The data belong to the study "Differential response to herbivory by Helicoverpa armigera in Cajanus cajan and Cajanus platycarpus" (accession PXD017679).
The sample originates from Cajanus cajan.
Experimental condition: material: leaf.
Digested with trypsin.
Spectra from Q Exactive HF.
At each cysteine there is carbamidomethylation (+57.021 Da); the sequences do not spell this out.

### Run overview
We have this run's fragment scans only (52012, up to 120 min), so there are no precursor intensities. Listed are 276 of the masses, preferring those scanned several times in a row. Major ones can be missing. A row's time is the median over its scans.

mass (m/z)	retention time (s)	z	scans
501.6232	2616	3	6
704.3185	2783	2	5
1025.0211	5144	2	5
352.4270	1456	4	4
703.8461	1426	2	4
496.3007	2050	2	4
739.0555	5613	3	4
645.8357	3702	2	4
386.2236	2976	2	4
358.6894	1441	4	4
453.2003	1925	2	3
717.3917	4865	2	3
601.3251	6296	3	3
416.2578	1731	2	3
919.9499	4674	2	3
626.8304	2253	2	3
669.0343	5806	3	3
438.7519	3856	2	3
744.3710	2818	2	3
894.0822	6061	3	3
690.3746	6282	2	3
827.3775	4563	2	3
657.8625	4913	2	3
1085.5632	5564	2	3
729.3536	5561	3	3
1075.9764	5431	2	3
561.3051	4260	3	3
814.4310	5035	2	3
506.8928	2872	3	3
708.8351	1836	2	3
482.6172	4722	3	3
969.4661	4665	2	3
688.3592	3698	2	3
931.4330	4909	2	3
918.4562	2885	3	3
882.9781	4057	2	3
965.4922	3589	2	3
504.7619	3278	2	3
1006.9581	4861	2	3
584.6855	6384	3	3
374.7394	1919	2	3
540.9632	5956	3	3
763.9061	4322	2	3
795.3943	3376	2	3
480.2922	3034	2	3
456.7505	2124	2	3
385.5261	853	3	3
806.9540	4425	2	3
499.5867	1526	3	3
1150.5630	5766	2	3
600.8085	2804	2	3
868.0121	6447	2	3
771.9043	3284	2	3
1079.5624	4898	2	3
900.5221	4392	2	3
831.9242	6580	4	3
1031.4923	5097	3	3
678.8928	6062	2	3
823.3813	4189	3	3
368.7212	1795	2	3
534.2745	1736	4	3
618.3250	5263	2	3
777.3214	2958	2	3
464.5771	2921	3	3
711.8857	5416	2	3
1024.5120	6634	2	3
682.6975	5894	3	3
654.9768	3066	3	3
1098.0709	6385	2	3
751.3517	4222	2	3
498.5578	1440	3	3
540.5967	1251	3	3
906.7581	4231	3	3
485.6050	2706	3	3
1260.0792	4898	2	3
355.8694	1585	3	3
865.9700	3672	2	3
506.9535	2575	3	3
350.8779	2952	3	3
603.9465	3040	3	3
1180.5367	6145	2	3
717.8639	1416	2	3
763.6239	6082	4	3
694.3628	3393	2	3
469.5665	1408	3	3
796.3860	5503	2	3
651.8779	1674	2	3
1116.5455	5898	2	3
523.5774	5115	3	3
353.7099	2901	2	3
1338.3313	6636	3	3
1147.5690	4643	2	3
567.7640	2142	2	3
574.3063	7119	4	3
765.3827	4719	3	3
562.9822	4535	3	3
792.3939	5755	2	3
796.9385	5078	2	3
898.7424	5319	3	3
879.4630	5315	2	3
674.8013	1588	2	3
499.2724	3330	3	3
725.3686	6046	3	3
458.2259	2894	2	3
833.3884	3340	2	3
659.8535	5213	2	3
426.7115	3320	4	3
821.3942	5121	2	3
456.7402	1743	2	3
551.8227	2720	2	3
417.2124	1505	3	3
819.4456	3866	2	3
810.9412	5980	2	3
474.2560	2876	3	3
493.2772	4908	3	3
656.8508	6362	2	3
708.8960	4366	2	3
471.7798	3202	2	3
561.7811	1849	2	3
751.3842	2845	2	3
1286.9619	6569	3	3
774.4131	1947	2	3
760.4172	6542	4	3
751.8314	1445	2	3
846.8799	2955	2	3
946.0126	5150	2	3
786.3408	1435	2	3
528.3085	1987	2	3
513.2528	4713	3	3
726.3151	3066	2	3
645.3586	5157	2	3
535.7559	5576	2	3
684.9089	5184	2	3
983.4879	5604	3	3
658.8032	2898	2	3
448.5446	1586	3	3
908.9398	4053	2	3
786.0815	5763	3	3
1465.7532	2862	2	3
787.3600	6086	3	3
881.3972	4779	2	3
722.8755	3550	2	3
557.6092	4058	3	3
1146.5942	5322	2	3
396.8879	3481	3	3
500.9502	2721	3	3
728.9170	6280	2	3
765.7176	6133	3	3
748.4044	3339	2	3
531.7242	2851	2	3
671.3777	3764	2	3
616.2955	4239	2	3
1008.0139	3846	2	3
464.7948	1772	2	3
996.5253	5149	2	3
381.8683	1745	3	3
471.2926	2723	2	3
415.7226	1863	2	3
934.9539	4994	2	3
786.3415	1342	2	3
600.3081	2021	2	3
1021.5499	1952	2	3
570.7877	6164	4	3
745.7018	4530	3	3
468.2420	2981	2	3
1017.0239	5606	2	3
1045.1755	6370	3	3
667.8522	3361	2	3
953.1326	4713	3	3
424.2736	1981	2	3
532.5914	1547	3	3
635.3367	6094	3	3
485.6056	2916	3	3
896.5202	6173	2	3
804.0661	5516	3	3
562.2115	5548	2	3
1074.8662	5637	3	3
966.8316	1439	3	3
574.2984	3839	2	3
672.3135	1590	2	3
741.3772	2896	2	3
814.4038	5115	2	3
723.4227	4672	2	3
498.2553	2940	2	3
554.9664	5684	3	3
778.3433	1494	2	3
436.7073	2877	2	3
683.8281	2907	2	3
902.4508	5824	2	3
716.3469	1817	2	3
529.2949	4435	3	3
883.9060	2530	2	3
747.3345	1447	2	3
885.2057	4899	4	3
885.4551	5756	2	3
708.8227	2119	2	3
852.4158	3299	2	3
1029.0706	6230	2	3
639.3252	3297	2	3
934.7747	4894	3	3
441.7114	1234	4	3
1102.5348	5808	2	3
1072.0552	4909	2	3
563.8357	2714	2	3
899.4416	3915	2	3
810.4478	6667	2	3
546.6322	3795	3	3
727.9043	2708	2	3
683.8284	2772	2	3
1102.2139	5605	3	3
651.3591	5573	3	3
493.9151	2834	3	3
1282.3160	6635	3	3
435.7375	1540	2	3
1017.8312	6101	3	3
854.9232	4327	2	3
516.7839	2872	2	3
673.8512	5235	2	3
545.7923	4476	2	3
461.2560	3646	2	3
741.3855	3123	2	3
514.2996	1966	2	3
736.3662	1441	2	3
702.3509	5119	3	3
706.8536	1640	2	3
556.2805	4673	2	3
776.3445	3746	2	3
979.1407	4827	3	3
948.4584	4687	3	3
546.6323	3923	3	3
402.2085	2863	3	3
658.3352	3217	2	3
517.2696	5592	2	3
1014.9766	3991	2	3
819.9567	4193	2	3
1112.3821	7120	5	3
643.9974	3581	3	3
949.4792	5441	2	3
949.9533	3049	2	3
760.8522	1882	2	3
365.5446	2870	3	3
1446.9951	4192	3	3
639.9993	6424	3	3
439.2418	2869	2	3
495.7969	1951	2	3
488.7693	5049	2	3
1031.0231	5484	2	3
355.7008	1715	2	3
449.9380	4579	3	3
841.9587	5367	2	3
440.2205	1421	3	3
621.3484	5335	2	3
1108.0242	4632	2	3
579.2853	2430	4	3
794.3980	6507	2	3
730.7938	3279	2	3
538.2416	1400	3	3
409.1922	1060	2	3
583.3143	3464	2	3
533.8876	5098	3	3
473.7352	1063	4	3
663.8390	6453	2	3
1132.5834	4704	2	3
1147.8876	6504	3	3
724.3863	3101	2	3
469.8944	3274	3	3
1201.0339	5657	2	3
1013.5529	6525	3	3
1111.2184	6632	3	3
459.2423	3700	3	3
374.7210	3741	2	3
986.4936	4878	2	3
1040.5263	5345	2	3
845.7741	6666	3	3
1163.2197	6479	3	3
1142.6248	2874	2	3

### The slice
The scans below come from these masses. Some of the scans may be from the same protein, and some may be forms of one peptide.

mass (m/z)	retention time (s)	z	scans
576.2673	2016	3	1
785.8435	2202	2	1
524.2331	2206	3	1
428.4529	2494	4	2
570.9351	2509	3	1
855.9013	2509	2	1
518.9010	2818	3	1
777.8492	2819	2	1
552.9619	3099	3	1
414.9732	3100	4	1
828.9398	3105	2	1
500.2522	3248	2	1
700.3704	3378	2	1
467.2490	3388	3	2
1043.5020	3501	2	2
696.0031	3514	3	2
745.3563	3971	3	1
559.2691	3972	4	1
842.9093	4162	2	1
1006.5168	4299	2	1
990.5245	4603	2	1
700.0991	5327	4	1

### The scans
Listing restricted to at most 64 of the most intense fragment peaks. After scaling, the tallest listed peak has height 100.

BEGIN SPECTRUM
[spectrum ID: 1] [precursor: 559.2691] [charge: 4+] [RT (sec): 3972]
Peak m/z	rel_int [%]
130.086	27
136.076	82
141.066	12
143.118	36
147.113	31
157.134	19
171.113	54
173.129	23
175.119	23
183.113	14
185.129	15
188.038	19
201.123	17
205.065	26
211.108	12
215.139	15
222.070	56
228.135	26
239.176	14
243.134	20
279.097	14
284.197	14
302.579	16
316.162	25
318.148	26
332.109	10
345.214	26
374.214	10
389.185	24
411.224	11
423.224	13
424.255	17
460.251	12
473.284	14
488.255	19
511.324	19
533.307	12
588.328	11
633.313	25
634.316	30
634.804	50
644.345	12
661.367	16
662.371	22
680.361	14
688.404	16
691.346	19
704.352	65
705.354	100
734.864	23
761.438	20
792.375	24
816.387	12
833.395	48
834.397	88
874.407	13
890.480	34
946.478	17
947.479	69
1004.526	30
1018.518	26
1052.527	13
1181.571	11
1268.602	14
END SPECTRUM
Ion assignments: y1+ = 147.113, y3+ = 423.224, y5+ = 680.361, y8+ = 1052.527, y9+ = 1181.571, y10+ = 1268.602, y10++ = 634.804, y11++ = 691.346, y12++ = 734.864, y13++ = 792.375, b2+ = 205.065, b3+ = 318.148, b4+ = 389.185, b5+ = 488.255, y1-NH3+ = 130.086, y7-H2O++ = 460.251, b2-CH4SO+ = 141.066, b5-CH4SO+ = 424.255, b6-H2O+ = 633.313, b15-NH3++ = 833.395, LAV internal = 284.197, SED internal = 332.109, KKEF internal = 533.307, Y immonium = 136.076
Hits:
1) GM(+15.99)LAVYN(+0.98)SLSEDEKKEFEK (almost certain)

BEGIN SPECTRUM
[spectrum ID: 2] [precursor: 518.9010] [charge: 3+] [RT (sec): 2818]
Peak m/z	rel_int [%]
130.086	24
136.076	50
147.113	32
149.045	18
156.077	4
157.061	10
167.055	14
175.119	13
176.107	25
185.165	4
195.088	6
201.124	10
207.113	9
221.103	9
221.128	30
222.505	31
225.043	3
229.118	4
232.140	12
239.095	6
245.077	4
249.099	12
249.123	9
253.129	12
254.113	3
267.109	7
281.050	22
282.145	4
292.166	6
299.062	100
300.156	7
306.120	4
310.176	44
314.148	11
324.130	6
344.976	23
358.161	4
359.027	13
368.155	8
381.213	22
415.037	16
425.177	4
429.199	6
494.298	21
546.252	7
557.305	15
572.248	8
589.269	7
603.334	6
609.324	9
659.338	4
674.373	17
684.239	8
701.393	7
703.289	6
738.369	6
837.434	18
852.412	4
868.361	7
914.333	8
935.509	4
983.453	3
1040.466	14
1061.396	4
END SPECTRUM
Ion assignments: y1+ = 147.113, y2+ = 310.176, y3+ = 381.213, y4+ = 494.298, y5+ = 609.324, y6+ = 738.369, y7+ = 852.412, y8+ = 983.453, y9+ = 1040.466, y10++ = 589.269, b2+ = 249.123, b5+ = 572.248, b6+ = 703.289, b9+ = 1061.396, y1-NH3+ = 130.086, y2-H2O+ = 292.166, a2+ = 221.128, DLA internal = 300.156, EHG-H2O internal = 306.120, EHG internal = 324.130, EDL internal = 358.161, TEH internal = 368.155, TEHG internal = 425.177, EDLA internal = 429.199, Y immonium = 136.076
Hits:
1) FTEHGMNEDLAYK (almost certain)

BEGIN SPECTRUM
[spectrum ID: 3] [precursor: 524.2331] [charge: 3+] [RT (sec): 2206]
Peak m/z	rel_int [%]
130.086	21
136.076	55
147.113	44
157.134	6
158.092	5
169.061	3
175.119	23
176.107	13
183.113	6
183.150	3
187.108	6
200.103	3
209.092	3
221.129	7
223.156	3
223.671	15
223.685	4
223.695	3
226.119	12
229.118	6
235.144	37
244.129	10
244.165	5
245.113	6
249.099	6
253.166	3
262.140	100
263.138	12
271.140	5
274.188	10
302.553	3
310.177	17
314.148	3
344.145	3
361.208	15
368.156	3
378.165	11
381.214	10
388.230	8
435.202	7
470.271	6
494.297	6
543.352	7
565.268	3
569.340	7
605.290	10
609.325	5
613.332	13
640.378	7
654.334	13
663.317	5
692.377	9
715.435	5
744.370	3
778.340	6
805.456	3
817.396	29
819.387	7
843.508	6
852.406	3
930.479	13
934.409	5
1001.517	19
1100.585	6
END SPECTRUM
Against scan 2, the neutral mass is about 16.00 Da heavier. Recurring here: scan 2's y1+, y2+, y3+, y4+, y5+ and y7+.
Ion assignments: y1+ = 147.113, y2+ = 310.177, y3+ = 381.214, y4+ = 494.297, y5+ = 609.325, y7+ = 852.406, b3+ = 378.165, y1-NH3+ = 130.086, a2+ = 221.129, TEH internal = 368.156, Y immonium = 136.076
Hits:
1) FTEHGM(+15.99)NEDLAYK (almost certain)

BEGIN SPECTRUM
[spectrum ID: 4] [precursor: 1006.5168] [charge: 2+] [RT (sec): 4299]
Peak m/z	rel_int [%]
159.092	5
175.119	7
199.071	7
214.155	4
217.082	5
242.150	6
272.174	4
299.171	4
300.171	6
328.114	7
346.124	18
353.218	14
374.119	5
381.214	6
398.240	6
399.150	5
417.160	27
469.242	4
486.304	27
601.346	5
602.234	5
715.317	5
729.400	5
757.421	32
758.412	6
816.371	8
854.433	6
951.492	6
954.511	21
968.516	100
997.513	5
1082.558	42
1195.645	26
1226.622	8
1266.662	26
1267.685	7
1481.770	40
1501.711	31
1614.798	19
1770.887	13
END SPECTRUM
Ion assignments: y1+ = 175.119, y5+ = 601.346, y6+ = 729.400, y9+ = 954.511, y12+ = 1226.622, y14+ = 1501.711, y15+ = 1614.798, y17+ = 1770.887, b2+ = 242.150, b3+ = 299.171, b4+ = 398.240, y9-NH3++ = 469.242, b4-NH3+ = 381.214, a2+ = 214.155, prec-H2O++ = 997.513, W immonium = 159.092
Hits:
1) QIGVIGW(+31.99)GSQGPAQAQNLR (highly likely)

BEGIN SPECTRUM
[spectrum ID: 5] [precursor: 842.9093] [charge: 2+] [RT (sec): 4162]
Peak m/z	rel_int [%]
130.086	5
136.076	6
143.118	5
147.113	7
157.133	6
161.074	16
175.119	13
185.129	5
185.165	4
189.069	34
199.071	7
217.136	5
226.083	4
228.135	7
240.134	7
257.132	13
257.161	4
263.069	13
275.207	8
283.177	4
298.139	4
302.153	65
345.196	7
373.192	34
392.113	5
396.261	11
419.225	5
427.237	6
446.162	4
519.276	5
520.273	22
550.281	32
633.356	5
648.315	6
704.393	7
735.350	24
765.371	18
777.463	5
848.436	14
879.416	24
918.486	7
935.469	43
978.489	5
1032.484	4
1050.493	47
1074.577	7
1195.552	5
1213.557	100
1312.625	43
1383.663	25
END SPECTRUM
Ion assignments: y1+ = 147.113, y2+ = 275.207, y4+ = 519.276, y5+ = 648.315, y6+ = 735.350, y7+ = 848.436, y8+ = 935.469, y9+ = 1050.493, y10+ = 1213.557, y11+ = 1312.625, y12+ = 1383.663, b2+ = 189.069, b3+ = 302.153, b4+ = 373.192, y1-NH3+ = 130.086, y9-H2O+ = 1032.484, y10-H2O+ = 1195.552, a2+ = 161.074, a4+ = 345.196, LA-CO internal = 157.133, LA internal = 185.129, Y immonium = 136.076
Hits:
1) GMLAVYN(+0.98)SLSEDEKK (almost certain)

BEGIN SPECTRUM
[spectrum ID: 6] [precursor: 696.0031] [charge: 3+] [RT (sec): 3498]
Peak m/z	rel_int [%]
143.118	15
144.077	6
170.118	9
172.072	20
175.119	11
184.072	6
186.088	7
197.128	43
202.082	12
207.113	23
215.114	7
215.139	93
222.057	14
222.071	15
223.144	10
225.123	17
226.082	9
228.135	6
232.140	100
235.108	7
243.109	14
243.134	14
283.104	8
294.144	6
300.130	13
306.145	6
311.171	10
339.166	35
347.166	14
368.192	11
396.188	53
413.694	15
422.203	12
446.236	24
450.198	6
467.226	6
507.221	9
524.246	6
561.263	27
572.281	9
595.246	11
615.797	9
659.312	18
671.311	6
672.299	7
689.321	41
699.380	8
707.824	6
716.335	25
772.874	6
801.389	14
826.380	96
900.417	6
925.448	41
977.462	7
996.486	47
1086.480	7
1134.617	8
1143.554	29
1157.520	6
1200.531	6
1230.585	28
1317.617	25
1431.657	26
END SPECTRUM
Ion assignments: y1+ = 175.119, y2+ = 232.140, y3+ = 347.166, y4+ = 446.236, y5+ = 561.263, y6+ = 689.321, y7+ = 826.380, y7++ = 413.694, y8+ = 925.448, y9+ = 996.486, y10+ = 1143.554, y10++ = 572.281, y11+ = 1230.585, y11++ = 615.797, y12+ = 1317.617, y12++ = 659.312, y13+ = 1431.657, y13++ = 716.335, y14++ = 772.874, y15++ = 801.389, b2+ = 243.134, y2-NH3+ = 215.114, y6-H2O+ = 671.311, y6-NH3+ = 672.299, y13-NH3++ = 707.824, b2-H2O+ = 225.123, b3-H2O+ = 339.166, b4-H2O+ = 396.188, b5-H2O+ = 467.226, b6-H2O+ = 524.246, a2+ = 215.139, NG-CO internal = 144.077, NG internal = 172.072, NS-H2O internal = 184.072, GAG internal = 186.088, NS internal = 202.082, SF-CO internal = 207.113, IN internal = 228.135, SF internal = 235.108, NGA internal = 243.109, NGAG internal = 300.130, SFA internal = 306.145
Hits:
1) EINGAGINSSFAVHQDVDGR (almost certain)

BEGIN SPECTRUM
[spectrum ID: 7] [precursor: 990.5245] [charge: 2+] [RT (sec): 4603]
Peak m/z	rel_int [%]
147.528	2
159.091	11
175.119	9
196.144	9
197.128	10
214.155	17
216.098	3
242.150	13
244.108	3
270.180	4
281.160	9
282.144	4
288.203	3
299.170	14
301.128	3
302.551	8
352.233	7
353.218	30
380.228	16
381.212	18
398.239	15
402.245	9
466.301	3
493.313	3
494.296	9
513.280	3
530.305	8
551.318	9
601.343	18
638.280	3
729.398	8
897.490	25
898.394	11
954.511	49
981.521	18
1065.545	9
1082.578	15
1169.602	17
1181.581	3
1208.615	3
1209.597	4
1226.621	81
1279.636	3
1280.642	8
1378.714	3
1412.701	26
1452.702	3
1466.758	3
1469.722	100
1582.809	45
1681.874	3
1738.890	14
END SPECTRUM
Against scan 4, this peptide measures about 31.98 Da lighter. The peaks in common include scan 4's b2+, b3+, b4+, y1+, y5+, y6+, y9+ and y12+. Moved by the same mass: that scan's y14+ to 1469.722, y15+ to 1582.809, y17+ to 1738.890.
Ion assignments: y1+ = 175.119, y2+ = 288.203, y3+ = 402.245, y4+ = 530.305, y5+ = 601.343, y6+ = 729.398, y8+ = 897.490, y9+ = 954.511, y10+ = 1082.578, y11+ = 1169.602, y12+ = 1226.621, y13+ = 1412.701, y14+ = 1469.722, y15+ = 1582.809, y16+ = 1681.874, y17+ = 1738.890, b2+ = 242.150, b3+ = 299.170, b4+ = 398.239, y4-NH3+ = 513.280, y12-H2O+ = 1208.615, y12-NH3+ = 1209.597, y14-NH3+ = 1452.702, b3-H2O+ = 281.160, b3-NH3+ = 282.144, b4-H2O+ = 380.228, b4-NH3+ = 381.212, b5-H2O+ = 493.313, b5-NH3+ = 494.296, b6-NH3+ = 551.318, b11-H2O+ = 1065.545, a2+ = 214.155, prec-H2O++ = 981.521, SQ internal = 216.098, GW internal = 244.108, IGV internal = 270.180, GWG internal = 301.128, W immonium = 159.091
Hits:
1) QIGVIGWGSQGPAQAQNLR (almost certain)

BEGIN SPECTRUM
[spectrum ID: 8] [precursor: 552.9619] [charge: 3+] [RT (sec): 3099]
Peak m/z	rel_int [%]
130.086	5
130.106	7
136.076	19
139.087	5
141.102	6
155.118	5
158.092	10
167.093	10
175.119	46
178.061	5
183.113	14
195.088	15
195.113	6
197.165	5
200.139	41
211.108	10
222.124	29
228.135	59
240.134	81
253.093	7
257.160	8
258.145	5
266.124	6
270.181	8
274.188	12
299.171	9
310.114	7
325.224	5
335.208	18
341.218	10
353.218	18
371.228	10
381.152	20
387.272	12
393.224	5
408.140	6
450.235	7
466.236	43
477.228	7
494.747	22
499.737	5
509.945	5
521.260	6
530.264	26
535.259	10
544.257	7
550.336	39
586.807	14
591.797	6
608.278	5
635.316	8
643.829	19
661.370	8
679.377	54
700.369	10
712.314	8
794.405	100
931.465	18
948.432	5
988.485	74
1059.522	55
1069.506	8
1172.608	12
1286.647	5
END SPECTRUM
Ion assignments: y1+ = 175.119, y2+ = 274.188, y3+ = 387.272, y4+ = 550.336, y5+ = 679.377, y6+ = 794.405, y7+ = 931.465, y7++ = 466.236, y8+ = 988.485, y8++ = 494.747, y9+ = 1059.522, y9++ = 530.264, y10+ = 1172.608, y10++ = 586.807, y11+ = 1286.647, y11++ = 643.829, y12++ = 700.369, y13+++ = 509.945, b2+ = 258.145, b3+ = 371.228, y1-NH3+ = 158.092, y2-NH3+ = 257.160, y5-H2O+ = 661.370, y9-H2O++ = 521.260, y11-NH3++ = 635.316, b2-H2O+ = 240.134, b3-H2O+ = 353.218, GH-CO internal = 167.093, GH internal = 195.088, IN-CO internal = 200.139, IN internal = 228.135, HD internal = 253.093, AGH internal = 266.124, NLA internal = 299.171, GHD internal = 310.114, INL internal = 341.218, AGHD internal = 381.152, DEY internal = 408.140, Y immonium = 136.076
Hits:
1) EKINLAGHDEYIVR (almost certain)

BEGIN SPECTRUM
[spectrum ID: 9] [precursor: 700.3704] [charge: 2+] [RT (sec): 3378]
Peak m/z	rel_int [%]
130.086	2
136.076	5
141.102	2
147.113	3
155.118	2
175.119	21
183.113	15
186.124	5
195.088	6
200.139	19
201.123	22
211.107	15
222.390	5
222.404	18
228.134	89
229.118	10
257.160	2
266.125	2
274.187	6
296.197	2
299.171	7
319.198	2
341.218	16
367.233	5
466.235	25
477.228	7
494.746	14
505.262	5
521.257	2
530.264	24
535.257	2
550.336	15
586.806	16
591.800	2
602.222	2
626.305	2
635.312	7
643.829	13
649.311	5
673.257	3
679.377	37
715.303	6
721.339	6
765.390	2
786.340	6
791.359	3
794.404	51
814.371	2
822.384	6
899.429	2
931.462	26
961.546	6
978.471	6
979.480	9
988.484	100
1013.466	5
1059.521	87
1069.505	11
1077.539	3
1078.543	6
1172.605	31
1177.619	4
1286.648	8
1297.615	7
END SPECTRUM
Compared with scan 8, the neutral mass is about 257.14 Da lighter. Recurring here: that scan's y8+, y8++, y9+, y9++, y10+, y10++, y11+ and y11++.
Ion assignments: y1+ = 175.119, y2+ = 274.187, y4+ = 550.336, y5+ = 679.377, y6+ = 794.404, y7+ = 931.462, y7++ = 466.235, y8+ = 988.484, y8++ = 494.746, y9+ = 1059.521, y9++ = 530.264, y10+ = 1172.605, y10++ = 586.806, y11+ = 1286.648, y11++ = 643.829, b2+ = 228.134, b3+ = 341.218, b9+ = 1013.466, y2-NH3+ = 257.160, y9-H2O++ = 521.257, y11-NH3++ = 635.312, b2-NH3+ = 211.107, a2+ = 200.139, GH internal = 195.088, AGH internal = 266.125, NLA internal = 299.171, Y immonium = 136.076
Hits:
1) INLAGHDEYIVR (almost certain)
Probable co-eluting peptide: VEFDDEGKVVGVTSEGETAK/3 at m/z 699.34, with y1+ = 147.113, b2+ = 229.118, y3+ = 319.198, y5+ = 505.262, y7+ = 721.339, y8+ = 822.384, y10+ = 978.471, y11+ = 1077.539

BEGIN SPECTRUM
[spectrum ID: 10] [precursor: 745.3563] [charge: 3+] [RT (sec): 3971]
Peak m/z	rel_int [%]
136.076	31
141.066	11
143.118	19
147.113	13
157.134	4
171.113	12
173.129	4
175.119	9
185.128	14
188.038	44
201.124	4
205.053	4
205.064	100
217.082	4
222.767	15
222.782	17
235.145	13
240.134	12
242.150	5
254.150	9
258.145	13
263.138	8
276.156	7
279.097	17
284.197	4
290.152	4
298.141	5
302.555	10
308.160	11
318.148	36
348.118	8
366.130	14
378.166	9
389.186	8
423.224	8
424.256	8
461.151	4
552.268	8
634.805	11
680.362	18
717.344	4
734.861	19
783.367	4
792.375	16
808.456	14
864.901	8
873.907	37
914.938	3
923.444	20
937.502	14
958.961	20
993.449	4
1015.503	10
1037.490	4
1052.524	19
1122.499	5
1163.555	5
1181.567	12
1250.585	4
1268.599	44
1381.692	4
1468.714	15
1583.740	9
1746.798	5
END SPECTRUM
Same neutral mass as scan 1, at another charge and at about the same time. Recurring here: that scan's y3+, y5+, y8+, y9+, y10+, y10++, y12++ and y13++.
Ion assignments: y1+ = 147.113, y2+ = 276.156, y3+ = 423.224, y4+ = 552.268, y5+ = 680.362, y6+ = 808.456, y7+ = 937.502, y8+ = 1052.524, y9+ = 1181.567, y10+ = 1268.599, y10++ = 634.805, y11+ = 1381.692, y12+ = 1468.714, y12++ = 734.861, y13+ = 1583.740, y13++ = 792.375, y14+ = 1746.798, y14++ = 873.907, y15++ = 923.444, y16++ = 958.961, y17++ = 1015.503, b2+ = 205.064, b3+ = 318.148, b4+ = 389.186, y2-H2O+ = 258.145, y9-H2O+ = 1163.555, y10-H2O+ = 1250.585, y13-H2O++ = 783.367, y14-H2O++ = 864.901, b2-CH4SO+ = 141.066, b3-CH4SO+ = 254.150, b5-CH4SO+ = 424.256, a3+ = 290.152, AV-CO internal = 143.118, LA-CO internal = 157.134, AV internal = 171.113, SL-CO internal = 173.129, LA internal = 185.128, SL internal = 201.124, SE internal = 217.082, VY-CO internal = 235.145, VY internal = 263.138, YN(+0.98) internal = 279.097, LAV internal = 284.197, YN(+0.98)S-H2O internal = 348.118, YN(+0.98)S internal = 366.130, VYN(+0.98) internal = 378.166, SEDE internal = 461.151, Y immonium = 136.076
Hits:
1) GM(+15.99)LAVYN(+0.98)SLSEDEKKEFEK (almost certain)

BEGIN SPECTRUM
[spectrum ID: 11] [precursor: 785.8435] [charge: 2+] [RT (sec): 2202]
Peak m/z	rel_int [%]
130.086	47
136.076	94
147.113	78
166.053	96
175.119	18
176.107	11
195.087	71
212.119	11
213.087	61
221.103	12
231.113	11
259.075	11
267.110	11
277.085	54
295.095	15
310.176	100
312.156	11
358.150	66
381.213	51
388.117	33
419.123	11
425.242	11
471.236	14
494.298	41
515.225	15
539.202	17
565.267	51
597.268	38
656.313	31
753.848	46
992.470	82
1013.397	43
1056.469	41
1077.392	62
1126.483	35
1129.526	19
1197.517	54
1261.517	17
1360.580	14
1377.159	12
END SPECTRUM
Same neutral mass as scan 3, at another charge and at about the same time. Shared peaks include that scan's y1+, y2+, y3+ and y4+.
Ion assignments: y1+ = 147.113, y2+ = 310.176, y3+ = 381.213, y4+ = 494.298, y9+ = 1056.469, y10++ = 597.268, b4+ = 515.225, b9+ = 1077.392, b9++ = 539.202, b11+ = 1261.517, y1-NH3+ = 130.086, y9-CH4SO+ = 992.470, y10-CH4SO+ = 1129.526, y10-CH4SO++ = 565.267, b2-H2O+ = 231.113, b9-CH4SO+ = 1013.397, b10-CH4SO+ = 1126.483, b11-CH4SO+ = 1197.517, b12-CH4SO+ = 1360.580, prec-CH4SO++ = 753.848, HG internal = 195.087, EH internal = 267.110, Y immonium = 136.076
Hits:
1) FTEHGM(+15.99)NEDLAYK (almost certain)

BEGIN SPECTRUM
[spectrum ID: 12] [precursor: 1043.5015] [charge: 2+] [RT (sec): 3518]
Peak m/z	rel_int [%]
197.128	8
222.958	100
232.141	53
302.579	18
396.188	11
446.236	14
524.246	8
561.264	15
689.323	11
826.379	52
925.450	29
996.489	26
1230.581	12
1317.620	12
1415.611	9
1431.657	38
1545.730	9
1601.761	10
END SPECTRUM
Same neutral mass as scan 6, at another charge and at about the same time. The peaks in common include scan 6's y5+, y6+, y7+, y8+, y9+, y11+, y12+ and y13+.
Ion assignments: y2+ = 232.141, y4+ = 446.236, y5+ = 561.264, y6+ = 689.323, y7+ = 826.379, y8+ = 925.450, y9+ = 996.489, y11+ = 1230.581, y12+ = 1317.620, y13+ = 1431.657, y15+ = 1601.761, b4-H2O+ = 396.188, b6-H2O+ = 524.246
Hits:
1) EINGAGINSSFAVHQDVDGR (almost certain)

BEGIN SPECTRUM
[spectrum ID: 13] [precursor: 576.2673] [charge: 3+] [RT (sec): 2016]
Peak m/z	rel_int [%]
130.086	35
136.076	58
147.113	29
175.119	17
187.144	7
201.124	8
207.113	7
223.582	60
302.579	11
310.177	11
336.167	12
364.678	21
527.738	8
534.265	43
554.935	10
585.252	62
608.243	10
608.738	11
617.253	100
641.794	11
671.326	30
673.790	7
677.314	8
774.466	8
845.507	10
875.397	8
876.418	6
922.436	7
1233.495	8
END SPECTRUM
Against scan 3, the neutral mass is about 156.10 Da heavier. Recurring here: that scan's y1+ and y2+. Moved by the same mass: scan 3's b3+ to 534.265 (b4+ here).
Ion assignments: y1+ = 147.113, y2+ = 310.177, b4+ = 534.265, b5+ = 671.326, b5++ = 336.167, b6++ = 364.678, b10+ = 1233.495, b10++ = 617.253, b11++ = 673.790, y1-NH3+ = 130.086, b10-H2O++ = 608.243, b10-NH3++ = 608.738, prec-CH4SO+++ = 554.935, Y immonium = 136.076
Hits:
1) RFTEHGM(+15.99)NEDLAYK (almost certain)

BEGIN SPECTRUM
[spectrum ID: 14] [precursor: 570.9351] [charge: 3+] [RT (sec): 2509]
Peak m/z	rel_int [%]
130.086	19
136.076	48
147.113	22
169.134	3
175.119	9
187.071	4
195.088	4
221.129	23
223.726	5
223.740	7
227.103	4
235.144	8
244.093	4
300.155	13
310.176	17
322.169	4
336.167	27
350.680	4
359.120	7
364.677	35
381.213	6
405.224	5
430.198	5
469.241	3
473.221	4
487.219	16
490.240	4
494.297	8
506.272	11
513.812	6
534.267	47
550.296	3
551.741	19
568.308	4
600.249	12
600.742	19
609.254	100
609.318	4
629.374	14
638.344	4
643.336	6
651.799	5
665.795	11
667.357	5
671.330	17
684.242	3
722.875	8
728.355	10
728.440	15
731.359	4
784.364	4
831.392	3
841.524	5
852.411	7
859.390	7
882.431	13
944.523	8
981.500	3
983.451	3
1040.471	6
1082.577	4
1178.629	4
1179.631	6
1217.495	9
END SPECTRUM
Against scan 13, this peptide measures about 16.00 Da lighter. Shared peaks include that scan's b4+, b5+, b5++, b6++, y1+ and y2+. Shifted by that mass, divided by the ion's charge: scan 13's b10+ to 1217.495, b10++ to 609.254, b11++ to 665.795.
Ion assignments: y1+ = 147.113, y2+ = 310.176, y3+ = 381.213, y4+ = 494.297, y7+ = 852.411, y8+ = 983.451, y9+ = 1040.471, b3+ = 405.224, b4+ = 534.267, b5+ = 671.330, b5++ = 336.167, b6++ = 364.677, b7+ = 859.390, b7++ = 430.198, b8++ = 487.219, b9++ = 551.741, b10+ = 1217.495, b10++ = 609.254, b11++ = 665.795, y1-NH3+ = 130.086, b10-H2O++ = 600.249, b10-NH3++ = 600.742, a4+ = 506.272, a5+ = 643.336, a7+ = 831.392, HG internal = 195.088, NE internal = 244.093, DLA internal = 300.155, NED internal = 359.120, Y immonium = 136.076
Hits:
1) RFTEHGMNEDLAYK (almost certain)

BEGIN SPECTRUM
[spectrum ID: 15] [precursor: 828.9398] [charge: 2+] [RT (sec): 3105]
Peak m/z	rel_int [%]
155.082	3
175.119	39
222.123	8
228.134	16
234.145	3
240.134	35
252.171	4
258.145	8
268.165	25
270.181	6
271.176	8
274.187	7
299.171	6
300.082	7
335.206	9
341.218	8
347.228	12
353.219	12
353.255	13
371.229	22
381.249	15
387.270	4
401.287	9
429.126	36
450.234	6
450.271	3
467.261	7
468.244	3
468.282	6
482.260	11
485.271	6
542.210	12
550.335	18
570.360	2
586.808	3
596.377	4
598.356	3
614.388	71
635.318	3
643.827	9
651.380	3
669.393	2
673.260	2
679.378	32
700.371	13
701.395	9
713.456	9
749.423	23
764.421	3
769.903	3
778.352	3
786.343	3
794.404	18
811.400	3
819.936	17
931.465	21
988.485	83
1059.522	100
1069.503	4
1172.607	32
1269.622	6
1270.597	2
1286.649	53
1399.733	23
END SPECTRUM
Same neutral mass as scan 8, at another charge and at about the same time. Shared peaks include scan 8's y7+, y8+, y9+, y10+, y10++, y11+, y11++ and y12++.
Ion assignments: y1+ = 175.119, y2+ = 274.187, y3+ = 387.270, y4+ = 550.335, y5+ = 679.378, y6+ = 794.404, y7+ = 931.465, y8+ = 988.485, y9+ = 1059.522, y10+ = 1172.607, y10++ = 586.808, y11+ = 1286.649, y11++ = 643.827, y12+ = 1399.733, y12++ = 700.371, y13++ = 764.421, b2+ = 258.145, b3+ = 371.229, b4+ = 485.271, b5+ = 598.356, b6+ = 669.393, b11+ = 1270.597, y11-NH3+ = 1269.622, y11-NH3++ = 635.318, b2-H2O+ = 240.134, b3-H2O+ = 353.219, b4-H2O+ = 467.261, b4-NH3+ = 468.244, b6-H2O+ = 651.380, a5+ = 570.360, prec-H2O++ = 819.936, IN internal = 228.134, NLA internal = 299.171, INL internal = 341.218
Hits:
1) EKINLAGHDEYIVR (almost certain)

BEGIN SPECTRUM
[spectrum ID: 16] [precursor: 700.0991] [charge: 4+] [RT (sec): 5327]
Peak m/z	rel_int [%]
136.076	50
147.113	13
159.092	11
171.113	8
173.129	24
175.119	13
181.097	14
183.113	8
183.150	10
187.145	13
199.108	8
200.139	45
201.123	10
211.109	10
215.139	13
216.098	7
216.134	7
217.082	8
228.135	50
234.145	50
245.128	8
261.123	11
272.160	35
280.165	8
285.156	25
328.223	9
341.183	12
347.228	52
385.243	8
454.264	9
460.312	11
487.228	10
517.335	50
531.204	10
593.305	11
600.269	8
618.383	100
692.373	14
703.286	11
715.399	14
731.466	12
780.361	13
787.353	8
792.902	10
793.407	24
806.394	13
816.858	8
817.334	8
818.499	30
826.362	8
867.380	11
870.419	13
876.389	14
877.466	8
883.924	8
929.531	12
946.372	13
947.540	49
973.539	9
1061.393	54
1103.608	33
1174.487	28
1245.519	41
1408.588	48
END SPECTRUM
Relative to scan 2, this peptide measures about 1242.69 Da heavier. Recurring here: scan 2's b6+, b9+ and y1+.
Ion assignments: y1+ = 147.113, y2+ = 234.145, y3+ = 347.228, y4+ = 460.312, y5+ = 517.335, y6+ = 618.383, y7+ = 731.466, y8+ = 818.499, y9+ = 947.540, b6+ = 703.286, b7+ = 817.334, b8+ = 946.372, b9+ = 1061.393, b9++ = 531.204, b10+ = 1174.487, b11+ = 1245.519, b12+ = 1408.588, b15++ = 876.389, y2-H2O+ = 216.134, y9-H2O+ = 929.531, b14-H2O++ = 816.858, b15-H2O++ = 867.380, GI internal = 171.113, TV-CO internal = 173.129, TV-H2O internal = 183.113, IT-CO internal = 187.145, TV internal = 201.123, IT internal = 215.139, NT internal = 216.098, ES internal = 217.082, ITG internal = 272.160, ITGI internal = 385.243, Y immonium = 136.076
Hits:
1) FTEHGMNEDLAYKNTVESITGIISK (almost certain)

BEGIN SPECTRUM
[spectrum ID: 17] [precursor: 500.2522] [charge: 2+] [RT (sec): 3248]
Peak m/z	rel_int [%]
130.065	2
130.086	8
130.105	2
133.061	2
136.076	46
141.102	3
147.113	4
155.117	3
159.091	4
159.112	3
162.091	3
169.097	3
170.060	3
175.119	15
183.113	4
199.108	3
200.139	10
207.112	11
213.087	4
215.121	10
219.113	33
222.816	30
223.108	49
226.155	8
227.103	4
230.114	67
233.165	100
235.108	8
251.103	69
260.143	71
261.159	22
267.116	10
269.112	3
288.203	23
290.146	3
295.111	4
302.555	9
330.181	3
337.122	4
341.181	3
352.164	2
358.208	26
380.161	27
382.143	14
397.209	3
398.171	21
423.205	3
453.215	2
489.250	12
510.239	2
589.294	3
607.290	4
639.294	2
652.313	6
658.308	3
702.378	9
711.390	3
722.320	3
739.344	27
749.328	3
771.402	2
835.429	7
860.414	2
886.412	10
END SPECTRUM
Ion assignments: y1+ = 133.061, y2+ = 230.114, y3+ = 358.208, y4+ = 489.250, y5+ = 652.313, y6+ = 739.344, y7+ = 886.412, b2+ = 261.159, y2-NH3+ = 213.087, y3-NH3+ = 341.181, y6-NH3+ = 722.320, b3-H2O+ = 330.181, a2+ = 233.165, FSY-H2O internal = 380.161, SYM internal = 382.143, FSY internal = 398.171, YMK internal = 423.205, SYMK internal = 510.239, Y immonium = 136.076
Hits:
1) IFSYMKPN (almost certain)

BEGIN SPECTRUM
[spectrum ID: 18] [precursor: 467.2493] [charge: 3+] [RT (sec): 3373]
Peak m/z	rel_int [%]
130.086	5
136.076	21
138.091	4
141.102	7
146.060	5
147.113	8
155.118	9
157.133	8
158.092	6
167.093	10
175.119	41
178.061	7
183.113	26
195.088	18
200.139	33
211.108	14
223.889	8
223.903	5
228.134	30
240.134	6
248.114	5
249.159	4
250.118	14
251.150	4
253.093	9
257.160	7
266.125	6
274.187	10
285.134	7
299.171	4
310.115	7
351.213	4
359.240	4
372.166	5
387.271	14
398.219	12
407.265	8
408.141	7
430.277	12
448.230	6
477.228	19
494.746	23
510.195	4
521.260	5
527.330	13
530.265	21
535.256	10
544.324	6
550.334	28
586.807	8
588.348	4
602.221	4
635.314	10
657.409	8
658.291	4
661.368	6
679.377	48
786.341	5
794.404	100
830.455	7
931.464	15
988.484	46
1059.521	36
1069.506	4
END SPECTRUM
The same neutral mass as scan 9, in a different charge state and at about the same time. Recurring here: scan 9's y5+, y6+, y7+, y8+, y8++, y9+, y9++ and y10++.
Ion assignments: y1+ = 175.119, y2+ = 274.187, y3+ = 387.271, y4+ = 550.334, y5+ = 679.377, y6+ = 794.404, y7+ = 931.464, y8+ = 988.484, y8++ = 494.746, y9+ = 1059.521, y9++ = 530.265, y10++ = 586.807, b2+ = 228.134, y1-NH3+ = 158.092, y2-NH3+ = 257.160, y5-H2O+ = 661.368, y9-H2O++ = 521.260, y11-NH3++ = 635.314, b2-NH3+ = 211.108, a2+ = 200.139, GH-CO internal = 167.093, GH internal = 195.088, HD internal = 253.093, AGH internal = 266.125, NLA internal = 299.171, GHD internal = 310.115, DEY internal = 408.141, Y immonium = 136.076
Hits:
1) INLAGHDEYIVR (almost certain)

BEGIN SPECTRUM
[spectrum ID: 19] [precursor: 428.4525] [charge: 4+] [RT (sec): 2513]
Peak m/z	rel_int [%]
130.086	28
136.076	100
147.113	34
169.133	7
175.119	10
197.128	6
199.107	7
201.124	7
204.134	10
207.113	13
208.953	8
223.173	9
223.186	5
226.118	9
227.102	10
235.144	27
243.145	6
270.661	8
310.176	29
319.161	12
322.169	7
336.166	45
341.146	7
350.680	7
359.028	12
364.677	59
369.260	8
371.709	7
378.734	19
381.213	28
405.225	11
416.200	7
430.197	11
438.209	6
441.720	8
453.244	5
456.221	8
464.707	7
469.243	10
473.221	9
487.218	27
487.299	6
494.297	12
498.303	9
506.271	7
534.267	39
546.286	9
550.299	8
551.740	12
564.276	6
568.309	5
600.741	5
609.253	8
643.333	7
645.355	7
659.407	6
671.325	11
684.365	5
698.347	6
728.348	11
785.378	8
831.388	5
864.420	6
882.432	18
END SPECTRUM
Same neutral mass as scan 14, at another charge and at about the same time. The peaks in common include that scan's b7++, b8++, b9++, b10++, y1+, y2+, y3+ and y4+.
Ion assignments: y1+ = 147.113, y2+ = 310.176, y3+ = 381.213, y4+ = 494.297, b3+ = 405.225, b4+ = 534.267, b5+ = 671.325, b5++ = 336.166, b6+ = 728.348, b6++ = 364.677, b7++ = 430.197, b8++ = 487.218, b9++ = 551.740, b10++ = 609.253, y1-NH3+ = 130.086, b10-NH3++ = 600.741, a4+ = 506.271, a5+ = 643.333, Y immonium = 136.076
Hits:
1) RFTEHGMNEDLAYK (almost certain)

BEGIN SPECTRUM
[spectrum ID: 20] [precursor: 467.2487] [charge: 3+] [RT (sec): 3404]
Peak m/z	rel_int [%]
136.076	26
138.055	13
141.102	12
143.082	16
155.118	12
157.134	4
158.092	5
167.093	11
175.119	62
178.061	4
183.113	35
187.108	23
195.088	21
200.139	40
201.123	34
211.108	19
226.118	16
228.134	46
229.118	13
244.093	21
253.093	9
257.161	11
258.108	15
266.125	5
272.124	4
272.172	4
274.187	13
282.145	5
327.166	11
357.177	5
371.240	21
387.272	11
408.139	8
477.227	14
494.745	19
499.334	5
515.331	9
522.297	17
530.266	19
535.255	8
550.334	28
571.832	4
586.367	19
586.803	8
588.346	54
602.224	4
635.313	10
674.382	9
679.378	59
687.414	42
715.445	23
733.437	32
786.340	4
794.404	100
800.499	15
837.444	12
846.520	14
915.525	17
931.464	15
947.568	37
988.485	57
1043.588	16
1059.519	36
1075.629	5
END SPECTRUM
The same precursor as scan 18. Shared peaks include that scan's y5+, y6+, y7+, y8+, y8++, y9+, y9++ and y10++.
Ion assignments: y1+ = 175.119, y2+ = 274.187, y3+ = 387.272, y4+ = 550.334, y5+ = 679.378, y6+ = 794.404, y7+ = 931.464, y8+ = 988.485, y8++ = 494.745, y9+ = 1059.519, y9++ = 530.266, y10++ = 586.803, b2+ = 228.134, y1-NH3+ = 158.092, y2-NH3+ = 257.161, y11-NH3++ = 635.313, b2-NH3+ = 211.108, a2+ = 200.139, GH-CO internal = 167.093, GH internal = 195.088, HD internal = 253.093, AGH internal = 266.125, DEY internal = 408.139, Y immonium = 136.076
Hits:
1) INLAGHDEYIVR (almost certain)
Probable co-eluting peptide: VEPQTLFSKPVR/3 at m/z 467.60, with b2+ = 229.118, y3+ = 371.240, y4+ = 499.334, y5+ = 586.367, y6+ = 733.437, y7+ = 846.520, y8+ = 947.568, y9+ = 1075.629

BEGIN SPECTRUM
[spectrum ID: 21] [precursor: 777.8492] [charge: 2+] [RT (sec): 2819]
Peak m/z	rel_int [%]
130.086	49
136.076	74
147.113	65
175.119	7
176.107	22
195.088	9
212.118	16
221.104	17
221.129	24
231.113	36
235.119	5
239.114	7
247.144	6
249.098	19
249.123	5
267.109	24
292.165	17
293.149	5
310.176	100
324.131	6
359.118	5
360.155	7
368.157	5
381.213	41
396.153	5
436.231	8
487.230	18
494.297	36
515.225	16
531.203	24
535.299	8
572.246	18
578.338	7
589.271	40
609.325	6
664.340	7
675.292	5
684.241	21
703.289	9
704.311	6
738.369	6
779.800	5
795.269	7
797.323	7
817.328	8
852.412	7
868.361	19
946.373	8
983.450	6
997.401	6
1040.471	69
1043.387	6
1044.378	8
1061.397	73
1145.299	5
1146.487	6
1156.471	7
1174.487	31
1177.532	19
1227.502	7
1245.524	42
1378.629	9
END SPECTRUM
Same neutral mass as scan 2, at another charge and at about the same time. The peaks in common include that scan's y3+, y4+, y5+, y6+, y7+, y8+, y9+ and y10++.
Ion assignments: y1+ = 147.113, y2+ = 310.176, y3+ = 381.213, y4+ = 494.297, y5+ = 609.325, y6+ = 738.369, y7+ = 852.412, y8+ = 983.450, y9+ = 1040.471, y10+ = 1177.532, y10++ = 589.271, y12++ = 704.311, b2+ = 249.123, b4+ = 515.225, b5+ = 572.246, b6+ = 703.289, b7+ = 817.328, b8+ = 946.373, b9+ = 1061.397, b9++ = 531.203, b10+ = 1174.487, b11+ = 1245.524, y1-NH3+ = 130.086, y2-H2O+ = 292.165, y2-NH3+ = 293.149, b2-H2O+ = 231.113, b3-H2O+ = 360.155, b9-H2O+ = 1043.387, b9-NH3+ = 1044.378, b10-H2O+ = 1156.471, b11-H2O+ = 1227.502, a2+ = 221.129, a4+ = 487.230, a6+ = 675.292, a10+ = 1146.487, HG internal = 195.088, EH-CO internal = 239.114, EH-H2O internal = 249.098, EH internal = 267.109, EHG internal = 324.131, NED internal = 359.118, TEH internal = 368.157, Y immonium = 136.076
Hits:
1) FTEHGMNEDLAYK (almost certain)

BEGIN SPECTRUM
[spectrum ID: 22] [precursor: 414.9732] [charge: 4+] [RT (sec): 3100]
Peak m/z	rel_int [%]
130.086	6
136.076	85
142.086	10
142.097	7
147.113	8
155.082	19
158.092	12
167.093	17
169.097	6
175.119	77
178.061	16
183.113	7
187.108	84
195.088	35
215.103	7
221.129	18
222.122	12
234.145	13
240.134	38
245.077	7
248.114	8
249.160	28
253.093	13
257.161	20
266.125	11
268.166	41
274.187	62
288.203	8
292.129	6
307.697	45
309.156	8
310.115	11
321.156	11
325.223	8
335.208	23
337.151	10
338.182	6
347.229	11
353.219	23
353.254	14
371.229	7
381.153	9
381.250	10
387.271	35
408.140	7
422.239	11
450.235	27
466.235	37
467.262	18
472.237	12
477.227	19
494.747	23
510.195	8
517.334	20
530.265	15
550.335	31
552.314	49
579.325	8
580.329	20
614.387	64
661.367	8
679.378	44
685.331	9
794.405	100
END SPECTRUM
The same neutral mass as scan 8, in a different charge state and at about the same time. The peaks in common include that scan's y2+, y3+, y4+, y5+, y6+, y7++, y8++ and y9++.
Ion assignments: y1+ = 175.119, y2+ = 274.187, y3+ = 387.271, y4+ = 550.335, y5+ = 679.378, y6+ = 794.405, y7++ = 466.235, y8++ = 494.747, y9++ = 530.265, b3+ = 371.229, y1-NH3+ = 158.092, y2-NH3+ = 257.161, y5-H2O+ = 661.367, b2-H2O+ = 240.134, b3-H2O+ = 353.219, b4-H2O+ = 467.262, GH-CO internal = 167.093, GH internal = 195.088, DE internal = 245.077, HD internal = 253.093, AGH internal = 266.125, GHD internal = 310.115, AGHD internal = 381.153, DEY internal = 408.140, Y immonium = 136.076
Hits:
1) EKINLAGHDEYIVR (almost certain)

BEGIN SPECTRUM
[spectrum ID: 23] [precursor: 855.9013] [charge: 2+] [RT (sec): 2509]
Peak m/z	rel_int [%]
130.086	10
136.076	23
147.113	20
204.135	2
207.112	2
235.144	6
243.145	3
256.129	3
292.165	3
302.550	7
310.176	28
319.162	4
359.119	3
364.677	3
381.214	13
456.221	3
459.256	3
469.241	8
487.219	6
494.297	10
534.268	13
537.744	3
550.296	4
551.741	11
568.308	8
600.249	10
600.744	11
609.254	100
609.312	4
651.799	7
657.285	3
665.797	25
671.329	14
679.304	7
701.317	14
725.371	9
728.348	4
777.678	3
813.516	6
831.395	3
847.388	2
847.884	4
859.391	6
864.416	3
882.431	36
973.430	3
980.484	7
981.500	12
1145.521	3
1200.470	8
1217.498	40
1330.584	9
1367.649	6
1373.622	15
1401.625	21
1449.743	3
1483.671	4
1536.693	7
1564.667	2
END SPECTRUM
Same neutral mass as scan 14, at another charge and at about the same time. Shared peaks include that scan's b9++, b10+, b10++, b11++, y1+, y2+, y3+ and y4+.
Ion assignments: y1+ = 147.113, y2+ = 310.176, y3+ = 381.214, y4+ = 494.297, b4+ = 534.268, b5+ = 671.329, b6+ = 728.348, b7+ = 859.391, b8+ = 973.430, b8++ = 487.219, b9++ = 551.741, b10+ = 1217.498, b10++ = 609.254, b11+ = 1330.584, b11++ = 665.797, b12+ = 1401.625, b12++ = 701.317, y1-NH3+ = 130.086, y2-H2O+ = 292.165, y13-H2O+ = 1536.693, b10-NH3+ = 1200.470, b10-H2O++ = 600.249, b10-NH3++ = 600.744, b11-NH3++ = 657.285, a7+ = 831.395, a12+ = 1373.622, prec-NH3++ = 847.388, NED internal = 359.119, Y immonium = 136.076, prec-NH3++ M+1 = 847.884
Hits:
1) RFTEHGMNEDLAYK (almost certain)

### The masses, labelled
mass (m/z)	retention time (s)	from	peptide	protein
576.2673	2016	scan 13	RFTEHGM(+15.99)NEDLAYK	Ketol-acid reductoisomerase (A0A151SEY7)
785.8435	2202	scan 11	FTEHGM(+15.99)NEDLAYK	Ketol-acid reductoisomerase (A0A151SEY7)
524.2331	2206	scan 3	FTEHGM(+15.99)NEDLAYK	Ketol-acid reductoisomerase (A0A151SEY7)
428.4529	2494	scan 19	RFTEHGMNEDLAYK	Ketol-acid reductoisomerase (A0A151SEY7)
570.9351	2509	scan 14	RFTEHGMNEDLAYK	Ketol-acid reductoisomerase (A0A151SEY7)
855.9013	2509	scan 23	RFTEHGMNEDLAYK	Ketol-acid reductoisomerase (A0A151SEY7)
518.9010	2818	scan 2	FTEHGMNEDLAYK	Ketol-acid reductoisomerase (A0A151SEY7)
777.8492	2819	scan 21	FTEHGMNEDLAYK	Ketol-acid reductoisomerase (A0A151SEY7)
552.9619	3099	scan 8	EKINLAGHDEYIVR	Ketol-acid reductoisomerase (A0A151SEY7)
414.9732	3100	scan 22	EKINLAGHDEYIVR	Ketol-acid reductoisomerase (A0A151SEY7)
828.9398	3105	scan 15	EKINLAGHDEYIVR	Ketol-acid reductoisomerase (A0A151SEY7)
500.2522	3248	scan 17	IFSYMKPN	Ketol-acid reductoisomerase (A0A151SEY7)
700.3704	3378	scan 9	INLAGHDEYIVR	Ketol-acid reductoisomerase (A0A151SEY7)
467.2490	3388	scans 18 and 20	INLAGHDEYIVR	Ketol-acid reductoisomerase (A0A151SEY7)
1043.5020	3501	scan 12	EINGAGINSSFAVHQDVDGR	Ketol-acid reductoisomerase (A0A151SEY7)
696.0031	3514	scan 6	EINGAGINSSFAVHQDVDGR	Ketol-acid reductoisomerase (A0A151SEY7)
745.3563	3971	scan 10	GM(+15.99)LAVYN(+0.98)SLSEDEKKEFEK	Ketol-acid reductoisomerase (A0A151SEY7)
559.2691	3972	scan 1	GM(+15.99)LAVYN(+0.98)SLSEDEKKEFEK	Ketol-acid reductoisomerase (A0A151SEY7)
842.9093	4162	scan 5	GMLAVYN(+0.98)SLSEDEKK	Ketol-acid reductoisomerase (A0A151SEY7)
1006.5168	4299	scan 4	QIGVIGW(+31.99)GSQGPAQAQNLR	Ketol-acid reductoisomerase (A0A151SEY7)
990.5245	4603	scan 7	QIGVIGWGSQGPAQAQNLR	Ketol-acid reductoisomerase (A0A151SEY7)
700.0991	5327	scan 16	FTEHGMNEDLAYKNTVESITGIISK	Ketol-acid reductoisomerase (A0A151SEY7)

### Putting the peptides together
- Scans 1, 2, 3, 4, 5, 6, 7, 8, 9, 10, 11, 12, 13, 14, 15, 16, 17, 18, 19, 20, 21, 22 and 23: 10 peptides of Ketol-acid reductoisomerase (KK1_024673, A0A151SEY7). These scans cover residues 80-93, 111-129, 196-203, 251-270, 321-346 and 352-370 of its 581 residues.